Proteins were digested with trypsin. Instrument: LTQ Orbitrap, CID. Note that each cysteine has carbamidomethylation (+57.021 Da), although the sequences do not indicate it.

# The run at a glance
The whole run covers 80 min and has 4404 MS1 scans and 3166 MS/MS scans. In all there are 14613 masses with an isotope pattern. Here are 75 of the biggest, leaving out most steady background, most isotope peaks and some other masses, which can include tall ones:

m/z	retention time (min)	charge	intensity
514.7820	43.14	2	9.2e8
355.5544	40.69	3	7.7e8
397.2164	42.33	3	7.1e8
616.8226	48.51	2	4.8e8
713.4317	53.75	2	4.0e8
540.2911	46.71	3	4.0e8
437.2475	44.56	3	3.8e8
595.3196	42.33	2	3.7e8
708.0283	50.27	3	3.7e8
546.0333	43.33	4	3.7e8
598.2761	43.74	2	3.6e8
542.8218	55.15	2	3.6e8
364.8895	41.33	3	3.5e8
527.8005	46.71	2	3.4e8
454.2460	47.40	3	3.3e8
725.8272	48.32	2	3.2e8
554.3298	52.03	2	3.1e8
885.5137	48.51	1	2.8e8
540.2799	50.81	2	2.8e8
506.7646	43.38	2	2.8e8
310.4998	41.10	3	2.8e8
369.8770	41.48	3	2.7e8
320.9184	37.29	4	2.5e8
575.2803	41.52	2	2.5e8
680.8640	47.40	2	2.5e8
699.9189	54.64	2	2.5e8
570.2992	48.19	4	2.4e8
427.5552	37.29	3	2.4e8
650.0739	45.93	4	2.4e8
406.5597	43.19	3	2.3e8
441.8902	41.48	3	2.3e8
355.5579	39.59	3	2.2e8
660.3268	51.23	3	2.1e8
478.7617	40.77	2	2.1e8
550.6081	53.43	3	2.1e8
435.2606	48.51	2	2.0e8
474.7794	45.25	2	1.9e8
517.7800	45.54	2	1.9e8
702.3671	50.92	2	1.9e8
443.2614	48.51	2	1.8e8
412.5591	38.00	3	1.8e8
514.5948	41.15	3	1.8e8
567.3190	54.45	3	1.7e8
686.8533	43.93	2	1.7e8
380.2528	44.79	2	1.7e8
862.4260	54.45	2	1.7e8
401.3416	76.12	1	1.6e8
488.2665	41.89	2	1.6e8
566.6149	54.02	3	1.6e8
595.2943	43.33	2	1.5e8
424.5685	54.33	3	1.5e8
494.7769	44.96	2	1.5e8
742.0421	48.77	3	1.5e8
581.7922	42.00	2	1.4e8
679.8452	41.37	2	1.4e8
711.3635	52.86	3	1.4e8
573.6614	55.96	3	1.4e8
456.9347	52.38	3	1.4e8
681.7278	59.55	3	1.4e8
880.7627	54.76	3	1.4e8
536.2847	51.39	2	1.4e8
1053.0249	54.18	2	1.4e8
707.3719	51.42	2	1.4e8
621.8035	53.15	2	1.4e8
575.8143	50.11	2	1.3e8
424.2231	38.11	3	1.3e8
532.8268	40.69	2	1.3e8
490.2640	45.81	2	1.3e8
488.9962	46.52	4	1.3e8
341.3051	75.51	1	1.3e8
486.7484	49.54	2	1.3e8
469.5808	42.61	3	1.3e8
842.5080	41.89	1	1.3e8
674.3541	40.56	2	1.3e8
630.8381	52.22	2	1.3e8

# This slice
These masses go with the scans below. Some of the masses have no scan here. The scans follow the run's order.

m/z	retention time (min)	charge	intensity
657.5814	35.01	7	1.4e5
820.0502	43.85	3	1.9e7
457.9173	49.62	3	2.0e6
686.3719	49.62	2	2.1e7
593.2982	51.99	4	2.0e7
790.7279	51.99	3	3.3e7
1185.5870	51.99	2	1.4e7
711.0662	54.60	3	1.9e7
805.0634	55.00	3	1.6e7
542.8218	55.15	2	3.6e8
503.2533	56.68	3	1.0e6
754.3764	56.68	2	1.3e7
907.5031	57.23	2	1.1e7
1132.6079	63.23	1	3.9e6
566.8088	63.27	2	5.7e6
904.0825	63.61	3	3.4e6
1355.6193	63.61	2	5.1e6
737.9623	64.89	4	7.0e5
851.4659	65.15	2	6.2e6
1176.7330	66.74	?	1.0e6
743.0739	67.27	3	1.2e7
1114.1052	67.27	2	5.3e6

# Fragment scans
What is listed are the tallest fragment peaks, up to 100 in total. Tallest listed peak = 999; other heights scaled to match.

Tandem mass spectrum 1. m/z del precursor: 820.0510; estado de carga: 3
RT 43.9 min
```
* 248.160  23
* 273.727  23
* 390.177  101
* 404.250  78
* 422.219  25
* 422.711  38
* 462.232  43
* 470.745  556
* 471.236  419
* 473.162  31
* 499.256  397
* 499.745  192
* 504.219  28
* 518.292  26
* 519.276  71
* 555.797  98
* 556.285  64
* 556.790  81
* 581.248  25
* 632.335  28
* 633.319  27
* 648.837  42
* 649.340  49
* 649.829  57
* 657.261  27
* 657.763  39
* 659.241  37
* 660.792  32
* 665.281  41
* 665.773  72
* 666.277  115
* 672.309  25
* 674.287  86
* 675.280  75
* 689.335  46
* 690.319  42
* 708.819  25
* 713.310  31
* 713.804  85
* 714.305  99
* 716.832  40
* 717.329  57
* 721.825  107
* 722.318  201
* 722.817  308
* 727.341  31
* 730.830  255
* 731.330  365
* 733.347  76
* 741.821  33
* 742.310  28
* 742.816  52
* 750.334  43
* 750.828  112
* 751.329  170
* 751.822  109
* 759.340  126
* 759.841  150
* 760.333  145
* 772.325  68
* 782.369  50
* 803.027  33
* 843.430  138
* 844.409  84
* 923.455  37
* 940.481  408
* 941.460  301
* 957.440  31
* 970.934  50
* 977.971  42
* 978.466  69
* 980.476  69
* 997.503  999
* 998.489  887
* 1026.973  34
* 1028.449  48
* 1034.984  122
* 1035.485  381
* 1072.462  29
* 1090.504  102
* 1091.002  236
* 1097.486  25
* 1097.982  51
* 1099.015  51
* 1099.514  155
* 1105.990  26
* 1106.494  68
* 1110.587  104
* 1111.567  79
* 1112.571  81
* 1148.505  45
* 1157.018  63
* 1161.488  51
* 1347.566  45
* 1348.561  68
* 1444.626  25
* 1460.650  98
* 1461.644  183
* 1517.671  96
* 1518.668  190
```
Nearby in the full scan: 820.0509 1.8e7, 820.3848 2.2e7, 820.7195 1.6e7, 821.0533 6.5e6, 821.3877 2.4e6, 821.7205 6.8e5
Marked peaks:
248.160	y2
404.250	y4
519.276	y5
633.319	y6
844.409	y8
422.711	y8²⁺
941.460	y9
471.236	y9²⁺
998.489	y10
499.745	y10²⁺
1111.567	y11
556.285	y11²⁺
977.971	y18²⁺
1034.984	y19²⁺
1099.015	y20²⁺
390.177	b3
504.219	b4
689.335	b6
1161.488	b10
581.248	b10²⁺
1347.566	b11
674.287	b11²⁺
1460.650	b12
730.830	b12²⁺
1517.671	b13
759.340	b13²⁺
1105.990	b20²⁺
923.455	y9-H2O
462.232	y9-H2O²⁺
980.476	y10-H2O
1090.504	y20-NH3²⁺
672.309	b6-NH3
1028.449	b9-H2O
665.281	b11-H2O²⁺
665.773	b11-NH3²⁺
721.825	b12-H2O²⁺
722.318	b12-NH3²⁺
750.334	b13-H2O²⁺
750.828	b13-NH3²⁺
1097.486	b20-NH3²⁺
473.162	internal DQND
556.790	y11²⁺ iso1
666.277	b11-NH3²⁺ iso1
722.817	b12-NH3²⁺ iso1
731.330	b12²⁺ iso1
751.329	b13-NH3²⁺ iso1
759.841	b13²⁺ iso1
978.466	y18²⁺ iso1
1091.002	y20-NH3²⁺ iso1
1097.982	b20-NH3²⁺ iso1
1112.571	y11 iso1
1348.561	b11 iso1
Candidate: NFQNGKDQNDWIGPPNNN(+0.98)GVTK (prob. 0.80) / NFQNGKDQNDWIGPPNN(+0.98)NGVTK (prob. 0.10) / NFQNGKDQNDWIGPPN(+0.98)NNGVTK (prob. 0.05)

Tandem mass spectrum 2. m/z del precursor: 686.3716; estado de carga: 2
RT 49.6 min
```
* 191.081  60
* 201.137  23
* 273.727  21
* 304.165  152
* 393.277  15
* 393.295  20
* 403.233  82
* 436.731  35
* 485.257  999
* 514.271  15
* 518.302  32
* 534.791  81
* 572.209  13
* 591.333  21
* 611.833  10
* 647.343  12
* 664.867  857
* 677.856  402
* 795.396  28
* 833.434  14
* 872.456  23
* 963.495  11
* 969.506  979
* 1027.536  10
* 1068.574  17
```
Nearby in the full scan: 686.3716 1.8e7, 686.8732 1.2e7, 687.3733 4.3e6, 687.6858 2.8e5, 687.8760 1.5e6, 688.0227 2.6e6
Marked peaks:
518.302	y4
647.343	y5
872.456	y7
436.731	y7²⁺
969.506	y8
485.257	y8²⁺
1068.574	y9
534.791	y9²⁺
591.333	y10²⁺
191.081	b1
304.165	b2
403.233	b3
677.856	precursor-NH3²⁺
Candidate: (+43.01)-FLVPPQESQKR (prob. 0.85)

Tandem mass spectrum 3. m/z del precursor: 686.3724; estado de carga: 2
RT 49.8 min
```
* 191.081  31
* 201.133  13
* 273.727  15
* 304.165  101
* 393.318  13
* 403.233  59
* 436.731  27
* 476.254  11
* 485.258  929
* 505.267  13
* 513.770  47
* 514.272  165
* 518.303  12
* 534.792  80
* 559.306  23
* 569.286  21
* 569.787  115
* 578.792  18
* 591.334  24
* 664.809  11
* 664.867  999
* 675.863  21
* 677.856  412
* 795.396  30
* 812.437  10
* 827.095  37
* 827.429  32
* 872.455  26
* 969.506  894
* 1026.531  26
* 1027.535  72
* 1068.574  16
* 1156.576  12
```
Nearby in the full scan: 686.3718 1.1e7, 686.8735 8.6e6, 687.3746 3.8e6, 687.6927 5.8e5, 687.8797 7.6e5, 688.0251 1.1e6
The same precursor as scan 2 and at about the same time. Recurring here: that scan's y4, y7, y7²⁺, y8, y8²⁺, y9, y9²⁺ and y10²⁺.
Marked peaks:
518.303	y4
872.455	y7
436.731	y7²⁺
969.506	y8
485.258	y8²⁺
1068.574	y9
534.792	y9²⁺
591.334	y10²⁺
191.081	b1
304.165	b2
403.233	b3
476.254	y8-H2O²⁺
677.856	precursor-NH3²⁺
Candidate: (+43.01)-FLVPPQESQKR (prob. 0.85)

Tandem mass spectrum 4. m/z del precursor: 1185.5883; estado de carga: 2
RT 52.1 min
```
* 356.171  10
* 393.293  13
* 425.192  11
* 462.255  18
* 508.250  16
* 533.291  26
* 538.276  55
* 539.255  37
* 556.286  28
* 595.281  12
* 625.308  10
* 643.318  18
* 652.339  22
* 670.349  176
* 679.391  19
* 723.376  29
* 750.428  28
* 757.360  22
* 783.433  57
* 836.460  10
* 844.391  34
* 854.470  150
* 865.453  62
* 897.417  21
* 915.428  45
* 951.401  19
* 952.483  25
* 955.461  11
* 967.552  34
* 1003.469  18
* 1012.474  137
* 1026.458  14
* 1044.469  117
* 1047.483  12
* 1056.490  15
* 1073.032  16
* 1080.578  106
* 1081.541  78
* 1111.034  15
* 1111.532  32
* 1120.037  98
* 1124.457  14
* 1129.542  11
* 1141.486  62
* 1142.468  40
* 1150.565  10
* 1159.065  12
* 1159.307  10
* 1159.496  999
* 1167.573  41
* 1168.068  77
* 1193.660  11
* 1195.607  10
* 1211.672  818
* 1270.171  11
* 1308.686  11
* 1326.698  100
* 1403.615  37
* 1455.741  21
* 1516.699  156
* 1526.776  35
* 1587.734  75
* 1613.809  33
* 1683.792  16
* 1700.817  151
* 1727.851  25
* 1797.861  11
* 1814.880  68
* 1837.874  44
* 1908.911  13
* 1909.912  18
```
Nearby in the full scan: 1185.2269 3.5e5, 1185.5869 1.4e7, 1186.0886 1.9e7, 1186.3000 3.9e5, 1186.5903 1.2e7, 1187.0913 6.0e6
Marked peaks:
462.255	y4
533.291	y5
670.349	y6
783.433	y7
854.470	y8
967.552	y9
1211.672	y11
1326.698	y12
1455.741	y13
1526.776	y14
1613.809	y15
1727.851	y16
1814.880	y17
1081.541	y20²⁺
356.171	b3
556.286	b5
643.318	b6
757.360	b7
844.391	b8
915.428	b9
1044.469	b10
1159.496	b11
1403.615	b13
1516.699	b14
1587.734	b15
1700.817	b16
1837.874	b17
1908.911	b18
1012.474	b19²⁺
1120.037	b21²⁺
652.339	y6-H2O
836.460	y8-H2O
1193.660	y11-H2O
1308.686	y12-H2O
1797.861	y17-NH3
1073.032	y20-NH3²⁺
425.192	b4-H2O
538.276	b5-H2O
625.308	b6-H2O
897.417	b9-H2O
1026.458	b10-H2O
1141.486	b11-H2O
1142.468	b11-NH3
1683.792	b16-NH3
1003.469	b19-H2O²⁺
1047.483	b20-NH3²⁺
1111.034	b21-H2O²⁺
1111.532	b21-NH3²⁺
679.391	internal PFIAIH
1909.912	b18 iso1
Candidate: AHFSISNSAEDPFIAIHADSKL (prob. 0.99)

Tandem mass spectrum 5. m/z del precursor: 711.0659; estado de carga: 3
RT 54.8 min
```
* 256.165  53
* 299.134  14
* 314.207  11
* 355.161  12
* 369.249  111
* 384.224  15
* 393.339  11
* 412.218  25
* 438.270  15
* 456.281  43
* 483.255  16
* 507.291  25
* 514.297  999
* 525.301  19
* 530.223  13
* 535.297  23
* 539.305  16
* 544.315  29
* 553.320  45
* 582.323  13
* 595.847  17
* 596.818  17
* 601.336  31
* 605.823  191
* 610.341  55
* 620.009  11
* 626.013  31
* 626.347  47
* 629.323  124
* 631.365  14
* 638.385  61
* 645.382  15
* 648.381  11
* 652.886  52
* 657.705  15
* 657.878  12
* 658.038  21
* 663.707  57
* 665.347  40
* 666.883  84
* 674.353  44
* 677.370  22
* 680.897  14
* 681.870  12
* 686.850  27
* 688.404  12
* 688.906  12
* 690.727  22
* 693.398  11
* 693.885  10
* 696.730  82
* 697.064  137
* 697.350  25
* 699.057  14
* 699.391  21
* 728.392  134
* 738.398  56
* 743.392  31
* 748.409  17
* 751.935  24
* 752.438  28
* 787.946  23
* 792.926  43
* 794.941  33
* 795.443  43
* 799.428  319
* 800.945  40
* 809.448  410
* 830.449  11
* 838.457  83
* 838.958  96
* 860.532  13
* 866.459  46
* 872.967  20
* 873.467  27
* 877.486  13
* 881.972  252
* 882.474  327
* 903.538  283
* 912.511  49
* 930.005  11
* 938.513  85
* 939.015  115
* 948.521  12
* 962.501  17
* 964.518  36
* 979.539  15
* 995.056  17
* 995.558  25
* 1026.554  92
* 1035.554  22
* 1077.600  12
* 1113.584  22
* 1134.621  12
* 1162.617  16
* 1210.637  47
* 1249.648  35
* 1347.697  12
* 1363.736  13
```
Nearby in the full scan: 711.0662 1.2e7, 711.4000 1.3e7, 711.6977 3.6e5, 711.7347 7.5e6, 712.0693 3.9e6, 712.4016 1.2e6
Marked peaks:
514.297	y4
629.323	y5
728.392	y6
799.428	y7
912.511	y8
1026.554	y9
1113.584	y10
1210.637	y11
605.823	y11²⁺
1347.697	y12
674.353	y12²⁺
738.398	y13²⁺
794.941	y14²⁺
838.457	y15²⁺
881.972	y16²⁺
938.513	y17²⁺
626.013	y17³⁺
995.056	y18²⁺
663.707	y18³⁺
256.165	b2
369.249	b3
456.281	b4
553.320	b10²⁺
610.341	b11²⁺
666.883	b12²⁺
751.935	b14²⁺
809.448	b15²⁺
596.818	y11-H2O²⁺
665.347	y12-H2O²⁺
872.967	y16-H2O²⁺
873.467	y16-NH3²⁺
930.005	y17-NH3²⁺
438.270	b4-H2O
525.301	b5-H2O
638.385	b6-H2O
903.538	b8-H2O
544.315	b10-H2O²⁺
601.336	b11-H2O²⁺
657.878	b12-H2O²⁺
693.398	b13-H2O²⁺
693.885	b13-NH3²⁺
299.134	internal PSN
314.207	internal LLS
412.218	internal PSNI
483.255	internal PSNIA
582.323	internal PSNIAV
626.347	y17³⁺ iso1
752.438	b14²⁺ iso1
795.443	y14²⁺ iso1
838.958	y15²⁺ iso1
882.474	y16²⁺ iso1
939.015	y17²⁺ iso1
995.558	y18²⁺ iso1
Candidate: (+43.01)-VLLSSLKHPSNIAVDPIER (prob. 0.80)

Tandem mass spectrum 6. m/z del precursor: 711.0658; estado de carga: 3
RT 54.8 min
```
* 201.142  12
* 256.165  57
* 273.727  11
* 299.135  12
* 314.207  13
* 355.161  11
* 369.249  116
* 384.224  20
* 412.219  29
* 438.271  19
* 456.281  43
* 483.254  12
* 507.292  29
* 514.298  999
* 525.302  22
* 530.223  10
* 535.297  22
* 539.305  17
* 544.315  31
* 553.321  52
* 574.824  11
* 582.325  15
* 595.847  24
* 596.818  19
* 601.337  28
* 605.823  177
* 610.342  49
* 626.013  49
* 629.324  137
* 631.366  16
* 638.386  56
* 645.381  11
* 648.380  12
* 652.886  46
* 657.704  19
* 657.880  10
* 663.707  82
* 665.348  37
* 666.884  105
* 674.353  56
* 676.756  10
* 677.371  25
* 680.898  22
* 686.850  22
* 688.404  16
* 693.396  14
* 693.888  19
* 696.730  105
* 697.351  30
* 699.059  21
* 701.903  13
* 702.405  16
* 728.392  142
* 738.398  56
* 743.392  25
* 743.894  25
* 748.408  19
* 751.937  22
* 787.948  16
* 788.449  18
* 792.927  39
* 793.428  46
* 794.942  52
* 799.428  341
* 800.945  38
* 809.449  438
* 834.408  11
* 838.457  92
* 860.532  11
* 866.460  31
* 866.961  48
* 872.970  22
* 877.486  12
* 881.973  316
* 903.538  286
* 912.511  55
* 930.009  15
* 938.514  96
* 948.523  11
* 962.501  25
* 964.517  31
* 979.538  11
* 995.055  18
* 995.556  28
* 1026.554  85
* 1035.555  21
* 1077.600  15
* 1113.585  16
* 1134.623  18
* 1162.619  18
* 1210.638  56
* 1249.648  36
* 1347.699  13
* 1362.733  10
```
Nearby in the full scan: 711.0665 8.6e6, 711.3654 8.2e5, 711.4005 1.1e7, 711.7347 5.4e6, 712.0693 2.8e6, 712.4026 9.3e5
Marked peaks:
514.298	y4
629.324	y5
728.392	y6
799.428	y7
912.511	y8
1026.554	y9
1113.585	y10
1210.638	y11
605.823	y11²⁺
1347.699	y12
674.353	y12²⁺
738.398	y13²⁺
794.942	y14²⁺
838.457	y15²⁺
881.973	y16²⁺
938.514	y17²⁺
626.013	y17³⁺
995.055	y18²⁺
663.707	y18³⁺
256.165	b2
369.249	b3
456.281	b4
553.321	b10²⁺
610.342	b11²⁺
666.884	b12²⁺
702.405	b13²⁺
751.937	b14²⁺
809.449	b15²⁺
596.818	y11-H2O²⁺
665.348	y12-H2O²⁺
872.970	y16-H2O²⁺
930.009	y17-NH3²⁺
438.271	b4-H2O
525.302	b5-H2O
638.386	b6-H2O
903.538	b8-H2O
544.315	b10-H2O²⁺
601.337	b11-H2O²⁺
657.880	b12-H2O²⁺
693.396	b13-H2O²⁺
693.888	b13-NH3²⁺
299.135	internal PSN
314.207	internal LLS
412.219	internal PSNI
483.254	internal PSNIA
582.325	internal PSNIAV
995.556	y18²⁺ iso1
Candidate: (+43.01)-VLLSSLKHPSNIAVDPIER (prob. 0.80)

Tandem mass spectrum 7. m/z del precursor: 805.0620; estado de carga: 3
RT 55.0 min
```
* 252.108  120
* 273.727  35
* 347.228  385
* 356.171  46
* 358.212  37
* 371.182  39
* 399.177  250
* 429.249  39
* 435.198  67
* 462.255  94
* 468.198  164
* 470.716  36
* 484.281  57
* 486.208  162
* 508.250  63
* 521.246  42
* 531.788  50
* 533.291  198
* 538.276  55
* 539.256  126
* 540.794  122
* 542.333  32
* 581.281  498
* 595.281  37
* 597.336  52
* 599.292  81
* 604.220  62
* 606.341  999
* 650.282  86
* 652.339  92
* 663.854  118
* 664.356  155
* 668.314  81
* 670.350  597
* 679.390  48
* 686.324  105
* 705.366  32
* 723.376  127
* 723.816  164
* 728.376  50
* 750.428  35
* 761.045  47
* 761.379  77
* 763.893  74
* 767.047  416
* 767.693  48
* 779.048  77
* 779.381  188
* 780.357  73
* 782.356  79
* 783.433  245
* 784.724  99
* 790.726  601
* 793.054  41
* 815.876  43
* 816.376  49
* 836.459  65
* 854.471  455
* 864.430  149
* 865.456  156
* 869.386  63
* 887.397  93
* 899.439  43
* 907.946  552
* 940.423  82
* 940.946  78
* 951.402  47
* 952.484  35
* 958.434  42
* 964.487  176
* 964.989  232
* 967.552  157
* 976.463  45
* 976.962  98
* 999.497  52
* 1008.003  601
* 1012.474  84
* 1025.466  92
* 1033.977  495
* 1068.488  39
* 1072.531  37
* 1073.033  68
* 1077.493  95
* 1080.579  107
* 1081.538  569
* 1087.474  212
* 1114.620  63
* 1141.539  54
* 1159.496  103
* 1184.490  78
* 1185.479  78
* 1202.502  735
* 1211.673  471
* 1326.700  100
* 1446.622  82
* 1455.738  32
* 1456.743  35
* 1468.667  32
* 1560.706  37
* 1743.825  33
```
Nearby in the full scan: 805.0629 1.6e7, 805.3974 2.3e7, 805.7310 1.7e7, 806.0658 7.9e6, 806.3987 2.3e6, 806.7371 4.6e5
Marked peaks:
347.228	y3
462.255	y4
533.291	y5
670.350	y6
783.433	y7
854.471	y8
967.552	y9
484.281	y9²⁺
1114.620	y10
1211.673	y11
606.341	y11²⁺
1326.700	y12
663.854	y12²⁺
1455.738	y13
728.376	y13²⁺
763.893	y14²⁺
864.430	y16²⁺
907.946	y17²⁺
964.487	y18²⁺
1008.003	y19²⁺
1081.538	y20²⁺
767.047	y21³⁺
252.108	b2
399.177	b3
486.208	b4
599.292	b5
686.324	b6
887.397	b8
958.434	b9
1087.474	b10
1202.502	b11
650.282	b12²⁺
1446.622	b13
723.816	b13²⁺
780.357	b14²⁺
815.876	b15²⁺
1743.825	b16
940.946	b17²⁺
976.463	b18²⁺
1033.977	b19²⁺
1077.493	b20²⁺
1141.539	b21²⁺
652.339	y6-H2O
836.459	y8-H2O
597.336	y11-H2O²⁺
899.439	y17-NH3²⁺
999.497	y19-NH3²⁺
1072.531	y20-H2O²⁺
1073.033	y20-NH3²⁺
468.198	b4-H2O
581.281	b5-H2O
668.314	b6-H2O
782.356	b7-H2O
869.386	b8-H2O
435.198	b8-H2O²⁺
940.423	b9-H2O
470.716	b9-H2O²⁺
1184.490	b11-H2O
1185.479	b11-NH3
1025.466	b19-NH3²⁺
1068.488	b20-H2O²⁺
371.182	a3
358.212	internal PFI
429.249	internal PFIA
542.333	internal PFIAI
679.390	internal PFIAIH
664.356	y12²⁺ iso1
816.376	b15²⁺ iso1
964.989	y18²⁺ iso1
976.962	b18²⁺ iso1
1456.743	y13 iso1
Candidate: (+43.01)-AHFSISNSAEDPFIAIHADSKL (prob. 0.40)

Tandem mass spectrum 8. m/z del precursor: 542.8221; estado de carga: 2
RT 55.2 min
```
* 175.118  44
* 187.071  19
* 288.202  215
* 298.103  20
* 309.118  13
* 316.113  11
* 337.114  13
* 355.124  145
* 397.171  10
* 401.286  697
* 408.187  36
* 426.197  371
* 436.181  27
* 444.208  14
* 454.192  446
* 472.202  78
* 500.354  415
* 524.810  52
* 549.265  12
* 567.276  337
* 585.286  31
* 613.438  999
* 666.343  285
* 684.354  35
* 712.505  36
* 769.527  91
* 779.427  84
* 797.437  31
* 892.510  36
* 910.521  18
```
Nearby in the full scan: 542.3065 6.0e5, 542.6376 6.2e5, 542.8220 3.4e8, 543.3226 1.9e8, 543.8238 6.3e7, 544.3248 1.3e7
Marked peaks:
175.118	y1
288.202	y2
401.286	y3
500.354	y4
613.438	y5
472.202	b4
585.286	b5
684.354	b6
797.437	b7
910.521	b8
454.192	b4-H2O
567.276	b5-H2O
666.343	b6-H2O
779.427	b7-H2O
892.510	b8-H2O
444.208	a4
Candidate: DQVELVILR (prob. 0.65) / DQVLEVILR (prob. 0.10)

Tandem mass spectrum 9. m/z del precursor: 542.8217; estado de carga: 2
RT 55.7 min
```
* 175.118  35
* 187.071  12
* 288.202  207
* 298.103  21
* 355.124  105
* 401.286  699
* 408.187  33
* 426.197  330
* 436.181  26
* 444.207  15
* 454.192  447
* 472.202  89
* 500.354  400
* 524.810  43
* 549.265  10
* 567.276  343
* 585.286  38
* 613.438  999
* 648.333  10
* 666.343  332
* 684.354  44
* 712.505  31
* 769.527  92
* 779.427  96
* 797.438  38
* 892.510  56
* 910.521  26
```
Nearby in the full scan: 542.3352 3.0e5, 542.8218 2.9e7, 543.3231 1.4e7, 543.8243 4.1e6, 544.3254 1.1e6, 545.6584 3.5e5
Marked peaks:
175.118	y1
288.202	y2
401.286	y3
500.354	y4
613.438	y5
472.202	b4
585.286	b5
684.354	b6
797.438	b7
910.521	b8
454.192	b4-H2O
567.276	b5-H2O
666.343	b6-H2O
779.427	b7-H2O
892.510	b8-H2O
444.207	a4
Candidate: DQVELVILR (prob. 0.60) / DQVLEVILR (prob. 0.15)

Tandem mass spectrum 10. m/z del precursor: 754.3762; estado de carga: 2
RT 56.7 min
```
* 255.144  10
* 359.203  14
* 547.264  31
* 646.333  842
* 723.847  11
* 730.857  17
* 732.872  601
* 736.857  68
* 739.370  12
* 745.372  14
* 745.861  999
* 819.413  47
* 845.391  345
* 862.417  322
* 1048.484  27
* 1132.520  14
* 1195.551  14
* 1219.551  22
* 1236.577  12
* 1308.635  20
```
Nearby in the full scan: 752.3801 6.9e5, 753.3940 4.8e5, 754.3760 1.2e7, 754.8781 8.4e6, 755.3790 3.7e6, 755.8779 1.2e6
Marked peaks:
359.203	y3
547.264	y5
646.333	y6
1048.484	y9
1195.551	y10
1308.635	y11
862.417	b6
1236.577	b10
255.144	y2-NH3
845.391	b6-NH3
1132.520	b9-NH3
1219.551	b10-NH3
745.372	precursor-H2O²⁺
745.861	precursor-NH3²⁺
Candidate: (+43.01)-RLFWTDVGMSPR (prob. 0.85)

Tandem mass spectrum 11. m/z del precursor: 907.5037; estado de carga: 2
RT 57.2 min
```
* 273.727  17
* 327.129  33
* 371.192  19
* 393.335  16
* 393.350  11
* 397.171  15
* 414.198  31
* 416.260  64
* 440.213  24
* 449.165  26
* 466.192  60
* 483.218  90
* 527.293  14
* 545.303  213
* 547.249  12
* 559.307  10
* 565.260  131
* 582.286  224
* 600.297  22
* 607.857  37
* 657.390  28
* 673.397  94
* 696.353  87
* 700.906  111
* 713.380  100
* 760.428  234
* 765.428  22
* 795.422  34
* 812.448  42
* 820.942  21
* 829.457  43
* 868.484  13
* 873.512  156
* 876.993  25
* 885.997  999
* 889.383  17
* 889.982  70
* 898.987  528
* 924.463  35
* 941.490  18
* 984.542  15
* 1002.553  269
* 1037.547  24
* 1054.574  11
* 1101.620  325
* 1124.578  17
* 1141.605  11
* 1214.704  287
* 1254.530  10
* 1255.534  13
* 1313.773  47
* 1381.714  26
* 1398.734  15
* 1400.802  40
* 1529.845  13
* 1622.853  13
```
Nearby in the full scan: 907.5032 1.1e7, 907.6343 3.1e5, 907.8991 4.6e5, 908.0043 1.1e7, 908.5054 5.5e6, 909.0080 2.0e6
Marked peaks:
416.260	y3
545.303	y4
673.397	y5
760.428	y6
873.512	y7
1002.553	y8
1101.620	y9
1214.704	y10
607.857	y10²⁺
1313.773	y11
657.390	y11²⁺
1400.802	y12
700.906	y12²⁺
1529.845	y13
765.428	y13²⁺
829.457	y14²⁺
414.198	b3
600.297	b5
713.380	b6
812.448	b7
941.490	b8
1054.574	b9
1141.605	b10
1398.734	b12
527.293	y4-H2O
984.542	y8-H2O
820.942	y14-NH3²⁺
397.171	b3-NH3
483.218	b4-H2O
582.286	b5-H2O
696.353	b6-NH3
795.422	b7-NH3
924.463	b8-NH3
1037.547	b9-NH3
1124.578	b10-NH3
1381.714	b12-NH3
1622.853	b14-NH3
898.987	precursor-NH3²⁺
371.192	internal EQI
Candidate: (+43.01)-LQESVIVEISKEQIR (prob. 0.75)

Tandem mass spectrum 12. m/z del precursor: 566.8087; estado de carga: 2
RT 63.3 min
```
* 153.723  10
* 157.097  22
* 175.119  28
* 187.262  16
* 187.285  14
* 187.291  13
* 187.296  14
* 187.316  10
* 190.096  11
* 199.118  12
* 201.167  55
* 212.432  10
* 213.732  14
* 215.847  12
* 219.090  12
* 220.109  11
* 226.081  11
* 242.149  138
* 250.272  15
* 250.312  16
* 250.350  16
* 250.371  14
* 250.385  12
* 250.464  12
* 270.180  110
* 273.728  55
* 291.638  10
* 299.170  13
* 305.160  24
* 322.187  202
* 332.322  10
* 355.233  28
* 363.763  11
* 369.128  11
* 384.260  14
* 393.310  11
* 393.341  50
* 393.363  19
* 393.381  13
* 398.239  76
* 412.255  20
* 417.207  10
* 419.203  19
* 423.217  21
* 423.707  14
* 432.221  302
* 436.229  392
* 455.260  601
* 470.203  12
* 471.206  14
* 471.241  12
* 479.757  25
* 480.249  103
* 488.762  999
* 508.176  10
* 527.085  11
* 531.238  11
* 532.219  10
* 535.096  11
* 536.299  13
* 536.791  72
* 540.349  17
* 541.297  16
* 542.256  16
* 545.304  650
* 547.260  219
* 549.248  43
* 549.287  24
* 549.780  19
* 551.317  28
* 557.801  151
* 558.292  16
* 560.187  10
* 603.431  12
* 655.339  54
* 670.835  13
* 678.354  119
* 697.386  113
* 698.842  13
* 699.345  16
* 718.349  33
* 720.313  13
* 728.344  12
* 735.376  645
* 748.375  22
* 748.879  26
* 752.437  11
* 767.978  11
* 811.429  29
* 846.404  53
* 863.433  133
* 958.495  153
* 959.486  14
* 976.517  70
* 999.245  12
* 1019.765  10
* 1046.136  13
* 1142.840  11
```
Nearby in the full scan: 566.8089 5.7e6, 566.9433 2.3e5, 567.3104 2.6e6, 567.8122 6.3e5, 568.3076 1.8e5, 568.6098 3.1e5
Marked peaks:
175.119	y1
322.187	y2
436.229	y3
678.354	y5
735.376	y6
863.433	y7
432.221	y7²⁺
976.517	y8
488.762	y8²⁺
157.097	b1
270.180	b2
398.239	b3
455.260	b4
697.386	b6
811.429	b7
958.495	b8
305.160	y2-NH3
419.203	y3-NH3
547.260	y4-H2O
718.349	y6-NH3
846.404	y7-NH3
423.217	y7-H2O²⁺
423.707	y7-NH3²⁺
959.486	y8-NH3
479.757	y8-H2O²⁺
480.249	y8-NH3²⁺
551.317	b5-NH3
557.801	precursor-H2O²⁺
558.292	precursor-NH3²⁺
242.149	internal LQ
299.170	internal LQG
412.255	internal LQGI
Candidate: (+43.01)-LLQGIENFR (prob. 0.90)

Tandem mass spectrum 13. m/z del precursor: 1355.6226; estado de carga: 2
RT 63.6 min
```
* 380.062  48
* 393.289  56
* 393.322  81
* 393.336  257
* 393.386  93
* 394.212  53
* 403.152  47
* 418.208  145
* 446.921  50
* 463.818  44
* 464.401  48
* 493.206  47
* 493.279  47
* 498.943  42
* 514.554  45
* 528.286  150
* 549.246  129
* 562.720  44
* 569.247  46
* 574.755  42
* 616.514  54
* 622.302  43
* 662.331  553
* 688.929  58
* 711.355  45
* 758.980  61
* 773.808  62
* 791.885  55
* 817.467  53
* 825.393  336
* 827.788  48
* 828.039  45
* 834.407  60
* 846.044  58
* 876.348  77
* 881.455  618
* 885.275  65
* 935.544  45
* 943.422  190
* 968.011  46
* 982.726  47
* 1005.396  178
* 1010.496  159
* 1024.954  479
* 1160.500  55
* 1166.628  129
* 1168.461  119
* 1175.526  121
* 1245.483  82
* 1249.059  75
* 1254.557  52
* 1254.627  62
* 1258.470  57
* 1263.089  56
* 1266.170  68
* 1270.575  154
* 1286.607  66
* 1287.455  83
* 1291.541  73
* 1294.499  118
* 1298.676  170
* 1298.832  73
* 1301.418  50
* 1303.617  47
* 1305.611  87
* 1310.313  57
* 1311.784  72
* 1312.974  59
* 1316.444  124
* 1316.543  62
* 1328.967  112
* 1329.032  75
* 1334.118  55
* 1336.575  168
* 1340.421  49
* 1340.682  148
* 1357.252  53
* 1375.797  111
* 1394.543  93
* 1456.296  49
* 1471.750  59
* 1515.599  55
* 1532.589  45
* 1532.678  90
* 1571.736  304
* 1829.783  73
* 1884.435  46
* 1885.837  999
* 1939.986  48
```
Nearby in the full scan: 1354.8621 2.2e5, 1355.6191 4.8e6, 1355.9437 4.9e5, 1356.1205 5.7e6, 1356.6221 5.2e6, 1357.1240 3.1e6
Marked peaks:
528.286	y4
881.455	y7
1010.496	y8
1286.607	y10
1571.736	y13
1885.837	y16
943.422	y16²⁺
1024.954	y17²⁺
1175.526	y20²⁺
1249.059	y21²⁺
1305.611	y22²⁺
418.208	b4
549.246	b5
662.331	b6
825.393	b7
1829.783	b16
Candidate: (+43.01)-GIFGMIYPGCPSTFEEPQQPQQR (prob. 0.90)

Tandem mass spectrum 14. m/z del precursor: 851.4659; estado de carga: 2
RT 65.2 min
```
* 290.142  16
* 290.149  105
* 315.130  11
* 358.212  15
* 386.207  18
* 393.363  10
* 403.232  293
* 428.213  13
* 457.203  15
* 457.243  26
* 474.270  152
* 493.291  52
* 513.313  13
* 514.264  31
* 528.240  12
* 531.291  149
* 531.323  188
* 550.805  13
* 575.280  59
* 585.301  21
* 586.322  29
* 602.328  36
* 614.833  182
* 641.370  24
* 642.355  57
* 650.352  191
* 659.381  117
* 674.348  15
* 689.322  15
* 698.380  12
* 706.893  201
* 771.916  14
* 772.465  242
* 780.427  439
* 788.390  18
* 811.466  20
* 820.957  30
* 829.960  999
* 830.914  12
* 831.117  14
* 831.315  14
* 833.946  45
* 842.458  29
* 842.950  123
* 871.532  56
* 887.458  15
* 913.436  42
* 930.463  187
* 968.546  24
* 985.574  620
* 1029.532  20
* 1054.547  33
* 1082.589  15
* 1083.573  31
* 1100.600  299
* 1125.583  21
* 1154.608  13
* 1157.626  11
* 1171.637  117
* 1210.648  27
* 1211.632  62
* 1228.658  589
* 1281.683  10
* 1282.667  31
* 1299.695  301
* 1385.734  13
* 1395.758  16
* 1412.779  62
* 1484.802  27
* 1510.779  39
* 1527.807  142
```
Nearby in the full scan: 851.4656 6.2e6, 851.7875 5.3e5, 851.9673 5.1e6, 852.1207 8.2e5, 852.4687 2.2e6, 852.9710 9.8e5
Marked peaks:
290.149	y2
403.232	y3
531.323	y4
659.381	y5
772.465	y6
930.463	b8
1299.695	b11
650.352	b11²⁺
1412.779	b12
706.893	b12²⁺
1527.807	b13
386.207	y3-NH3
513.313	y4-H2O
641.370	y5-H2O
642.355	y5-NH3
913.436	b8-NH3
1281.683	b11-H2O
1282.667	b11-NH3
1395.758	b12-NH3
698.380	b12-NH3²⁺
1510.779	b13-NH3
842.458	precursor-H2O²⁺
842.950	precursor-NH3²⁺
Candidate: LGLKEEEMLQKLDR (prob. 0.90)

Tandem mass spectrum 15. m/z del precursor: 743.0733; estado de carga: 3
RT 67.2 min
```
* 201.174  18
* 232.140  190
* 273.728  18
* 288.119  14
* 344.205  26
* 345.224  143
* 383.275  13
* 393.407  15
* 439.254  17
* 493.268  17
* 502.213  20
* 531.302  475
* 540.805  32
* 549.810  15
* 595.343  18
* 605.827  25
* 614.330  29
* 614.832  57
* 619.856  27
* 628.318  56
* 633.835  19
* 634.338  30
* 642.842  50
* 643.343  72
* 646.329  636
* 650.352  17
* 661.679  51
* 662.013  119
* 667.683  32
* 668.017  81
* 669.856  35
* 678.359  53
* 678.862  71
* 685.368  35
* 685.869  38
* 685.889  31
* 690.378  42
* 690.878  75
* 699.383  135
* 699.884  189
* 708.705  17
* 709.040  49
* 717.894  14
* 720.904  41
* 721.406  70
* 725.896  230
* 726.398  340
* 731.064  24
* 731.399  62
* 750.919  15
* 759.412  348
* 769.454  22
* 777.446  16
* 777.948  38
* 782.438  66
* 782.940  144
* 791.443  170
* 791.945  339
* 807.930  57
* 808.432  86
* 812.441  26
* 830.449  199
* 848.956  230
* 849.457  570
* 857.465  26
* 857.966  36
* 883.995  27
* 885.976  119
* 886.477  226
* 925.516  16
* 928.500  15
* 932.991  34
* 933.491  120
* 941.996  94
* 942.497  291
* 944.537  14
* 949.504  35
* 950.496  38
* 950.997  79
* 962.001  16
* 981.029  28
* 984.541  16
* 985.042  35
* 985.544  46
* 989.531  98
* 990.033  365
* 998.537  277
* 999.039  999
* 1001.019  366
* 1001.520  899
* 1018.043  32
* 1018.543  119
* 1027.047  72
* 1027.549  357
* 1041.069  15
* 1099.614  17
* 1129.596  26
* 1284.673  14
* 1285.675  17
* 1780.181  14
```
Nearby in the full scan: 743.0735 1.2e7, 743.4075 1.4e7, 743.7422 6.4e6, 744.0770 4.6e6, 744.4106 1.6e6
Marked peaks:
232.140	y2
345.224	y3
531.302	y4
646.329	y5
759.412	y6
830.449	y7
1129.596	y10
807.930	y15²⁺
383.275	b3
769.454	b7
493.268	b9²⁺
549.810	b10²⁺
614.330	b11²⁺
1284.673	b12
642.842	b12²⁺
699.383	b13²⁺
791.443	b15²⁺
848.956	b16²⁺
941.996	b17²⁺
998.537	b18²⁺
1027.047	b19²⁺
628.318	y5-H2O
812.441	y7-H2O
925.516	y8-H2O
1027.549	y19-NH3²⁺
540.805	b10-H2O²⁺
633.835	b12-H2O²⁺
690.378	b13-H2O²⁺
725.896	b14-H2O²⁺
782.438	b15-H2O²⁺
932.991	b17-H2O²⁺
933.491	b17-NH3²⁺
989.531	b18-H2O²⁺
990.033	b18-NH3²⁺
1018.043	b19-H2O²⁺
1018.543	b19-NH3²⁺
288.119	internal TEG
643.343	b12²⁺ iso1
699.884	b13²⁺ iso1
726.398	b14-H2O²⁺ iso1
808.432	y15²⁺ iso1
1285.675	b12 iso1
Candidate: RLITEGVDTLEGLALDWIGR (prob. 0.99)

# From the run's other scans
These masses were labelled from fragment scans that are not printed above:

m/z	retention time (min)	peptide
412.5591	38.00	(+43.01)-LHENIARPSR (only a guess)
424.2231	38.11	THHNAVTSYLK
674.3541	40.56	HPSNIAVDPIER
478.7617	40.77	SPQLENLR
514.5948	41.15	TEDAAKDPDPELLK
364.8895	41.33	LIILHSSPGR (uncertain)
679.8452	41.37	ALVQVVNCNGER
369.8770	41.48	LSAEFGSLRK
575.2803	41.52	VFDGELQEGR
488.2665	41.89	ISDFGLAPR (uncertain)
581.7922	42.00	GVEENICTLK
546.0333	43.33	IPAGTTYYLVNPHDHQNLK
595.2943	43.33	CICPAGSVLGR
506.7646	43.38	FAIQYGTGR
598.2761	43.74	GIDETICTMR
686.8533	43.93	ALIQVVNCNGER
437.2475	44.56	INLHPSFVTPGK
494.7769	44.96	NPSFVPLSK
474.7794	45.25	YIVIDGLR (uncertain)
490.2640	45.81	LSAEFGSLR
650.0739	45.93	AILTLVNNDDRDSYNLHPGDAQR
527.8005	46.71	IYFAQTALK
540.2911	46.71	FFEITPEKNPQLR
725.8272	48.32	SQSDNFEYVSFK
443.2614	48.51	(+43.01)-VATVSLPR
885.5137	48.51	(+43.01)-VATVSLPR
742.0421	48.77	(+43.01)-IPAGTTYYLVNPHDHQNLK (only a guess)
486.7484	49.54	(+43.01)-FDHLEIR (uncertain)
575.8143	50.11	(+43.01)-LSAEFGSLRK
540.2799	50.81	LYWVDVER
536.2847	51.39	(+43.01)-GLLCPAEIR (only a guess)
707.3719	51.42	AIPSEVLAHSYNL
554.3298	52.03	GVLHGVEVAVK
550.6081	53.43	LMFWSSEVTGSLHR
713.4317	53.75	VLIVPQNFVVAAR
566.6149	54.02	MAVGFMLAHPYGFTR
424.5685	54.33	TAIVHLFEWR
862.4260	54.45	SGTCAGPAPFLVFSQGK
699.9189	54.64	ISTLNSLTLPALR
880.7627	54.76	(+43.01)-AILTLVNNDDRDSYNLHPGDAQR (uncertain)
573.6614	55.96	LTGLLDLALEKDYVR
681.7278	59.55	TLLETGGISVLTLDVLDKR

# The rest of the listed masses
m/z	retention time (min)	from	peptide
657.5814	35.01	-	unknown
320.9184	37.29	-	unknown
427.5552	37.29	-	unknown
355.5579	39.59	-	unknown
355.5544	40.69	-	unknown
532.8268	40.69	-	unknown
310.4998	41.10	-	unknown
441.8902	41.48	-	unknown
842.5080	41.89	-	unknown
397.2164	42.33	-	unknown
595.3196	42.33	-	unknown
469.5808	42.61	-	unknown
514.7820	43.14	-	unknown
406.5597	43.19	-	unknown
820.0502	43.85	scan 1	NFQNGKDQNDWIGPPNNN(+0.98)GVTK (site uncertain)
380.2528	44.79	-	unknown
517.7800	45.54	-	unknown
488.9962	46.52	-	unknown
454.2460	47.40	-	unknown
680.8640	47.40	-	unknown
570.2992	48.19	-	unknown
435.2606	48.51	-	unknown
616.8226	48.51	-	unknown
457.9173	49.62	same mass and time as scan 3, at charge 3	(+43.01)-FLVPPQESQKR
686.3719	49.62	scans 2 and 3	(+43.01)-FLVPPQESQKR
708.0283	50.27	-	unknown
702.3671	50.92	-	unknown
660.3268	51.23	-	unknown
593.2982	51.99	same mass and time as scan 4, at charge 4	AHFSISNSAEDPFIAIHADSKL
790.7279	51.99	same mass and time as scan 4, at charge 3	AHFSISNSAEDPFIAIHADSKL
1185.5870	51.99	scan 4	AHFSISNSAEDPFIAIHADSKL
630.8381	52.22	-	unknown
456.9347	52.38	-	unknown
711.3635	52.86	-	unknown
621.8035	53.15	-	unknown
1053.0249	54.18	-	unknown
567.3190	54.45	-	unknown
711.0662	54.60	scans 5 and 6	(+43.01)-VLLSSLKHPSNIAVDPIER (uncertain)
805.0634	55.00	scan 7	(+43.01)-AHFSISNSAEDPFIAIHADSKL (only a guess)
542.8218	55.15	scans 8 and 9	DQVELVILR (uncertain)
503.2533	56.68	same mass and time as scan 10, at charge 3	(+43.01)-RLFWTDVGMSPR
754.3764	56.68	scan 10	(+43.01)-RLFWTDVGMSPR
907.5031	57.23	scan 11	(+43.01)-LQESVIVEISKEQIR (uncertain)
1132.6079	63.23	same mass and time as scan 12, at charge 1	(+43.01)-LLQGIENFR
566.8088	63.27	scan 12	(+43.01)-LLQGIENFR
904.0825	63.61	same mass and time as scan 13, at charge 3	(+43.01)-GIFGMIYPGCPSTFEEPQQPQQR
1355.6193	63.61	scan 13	(+43.01)-GIFGMIYPGCPSTFEEPQQPQQR
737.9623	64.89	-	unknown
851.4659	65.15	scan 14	LGLKEEEMLQKLDR
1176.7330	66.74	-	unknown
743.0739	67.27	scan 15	RLITEGVDTLEGLALDWIGR
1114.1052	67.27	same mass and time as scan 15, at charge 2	RLITEGVDTLEGLALDWIGR
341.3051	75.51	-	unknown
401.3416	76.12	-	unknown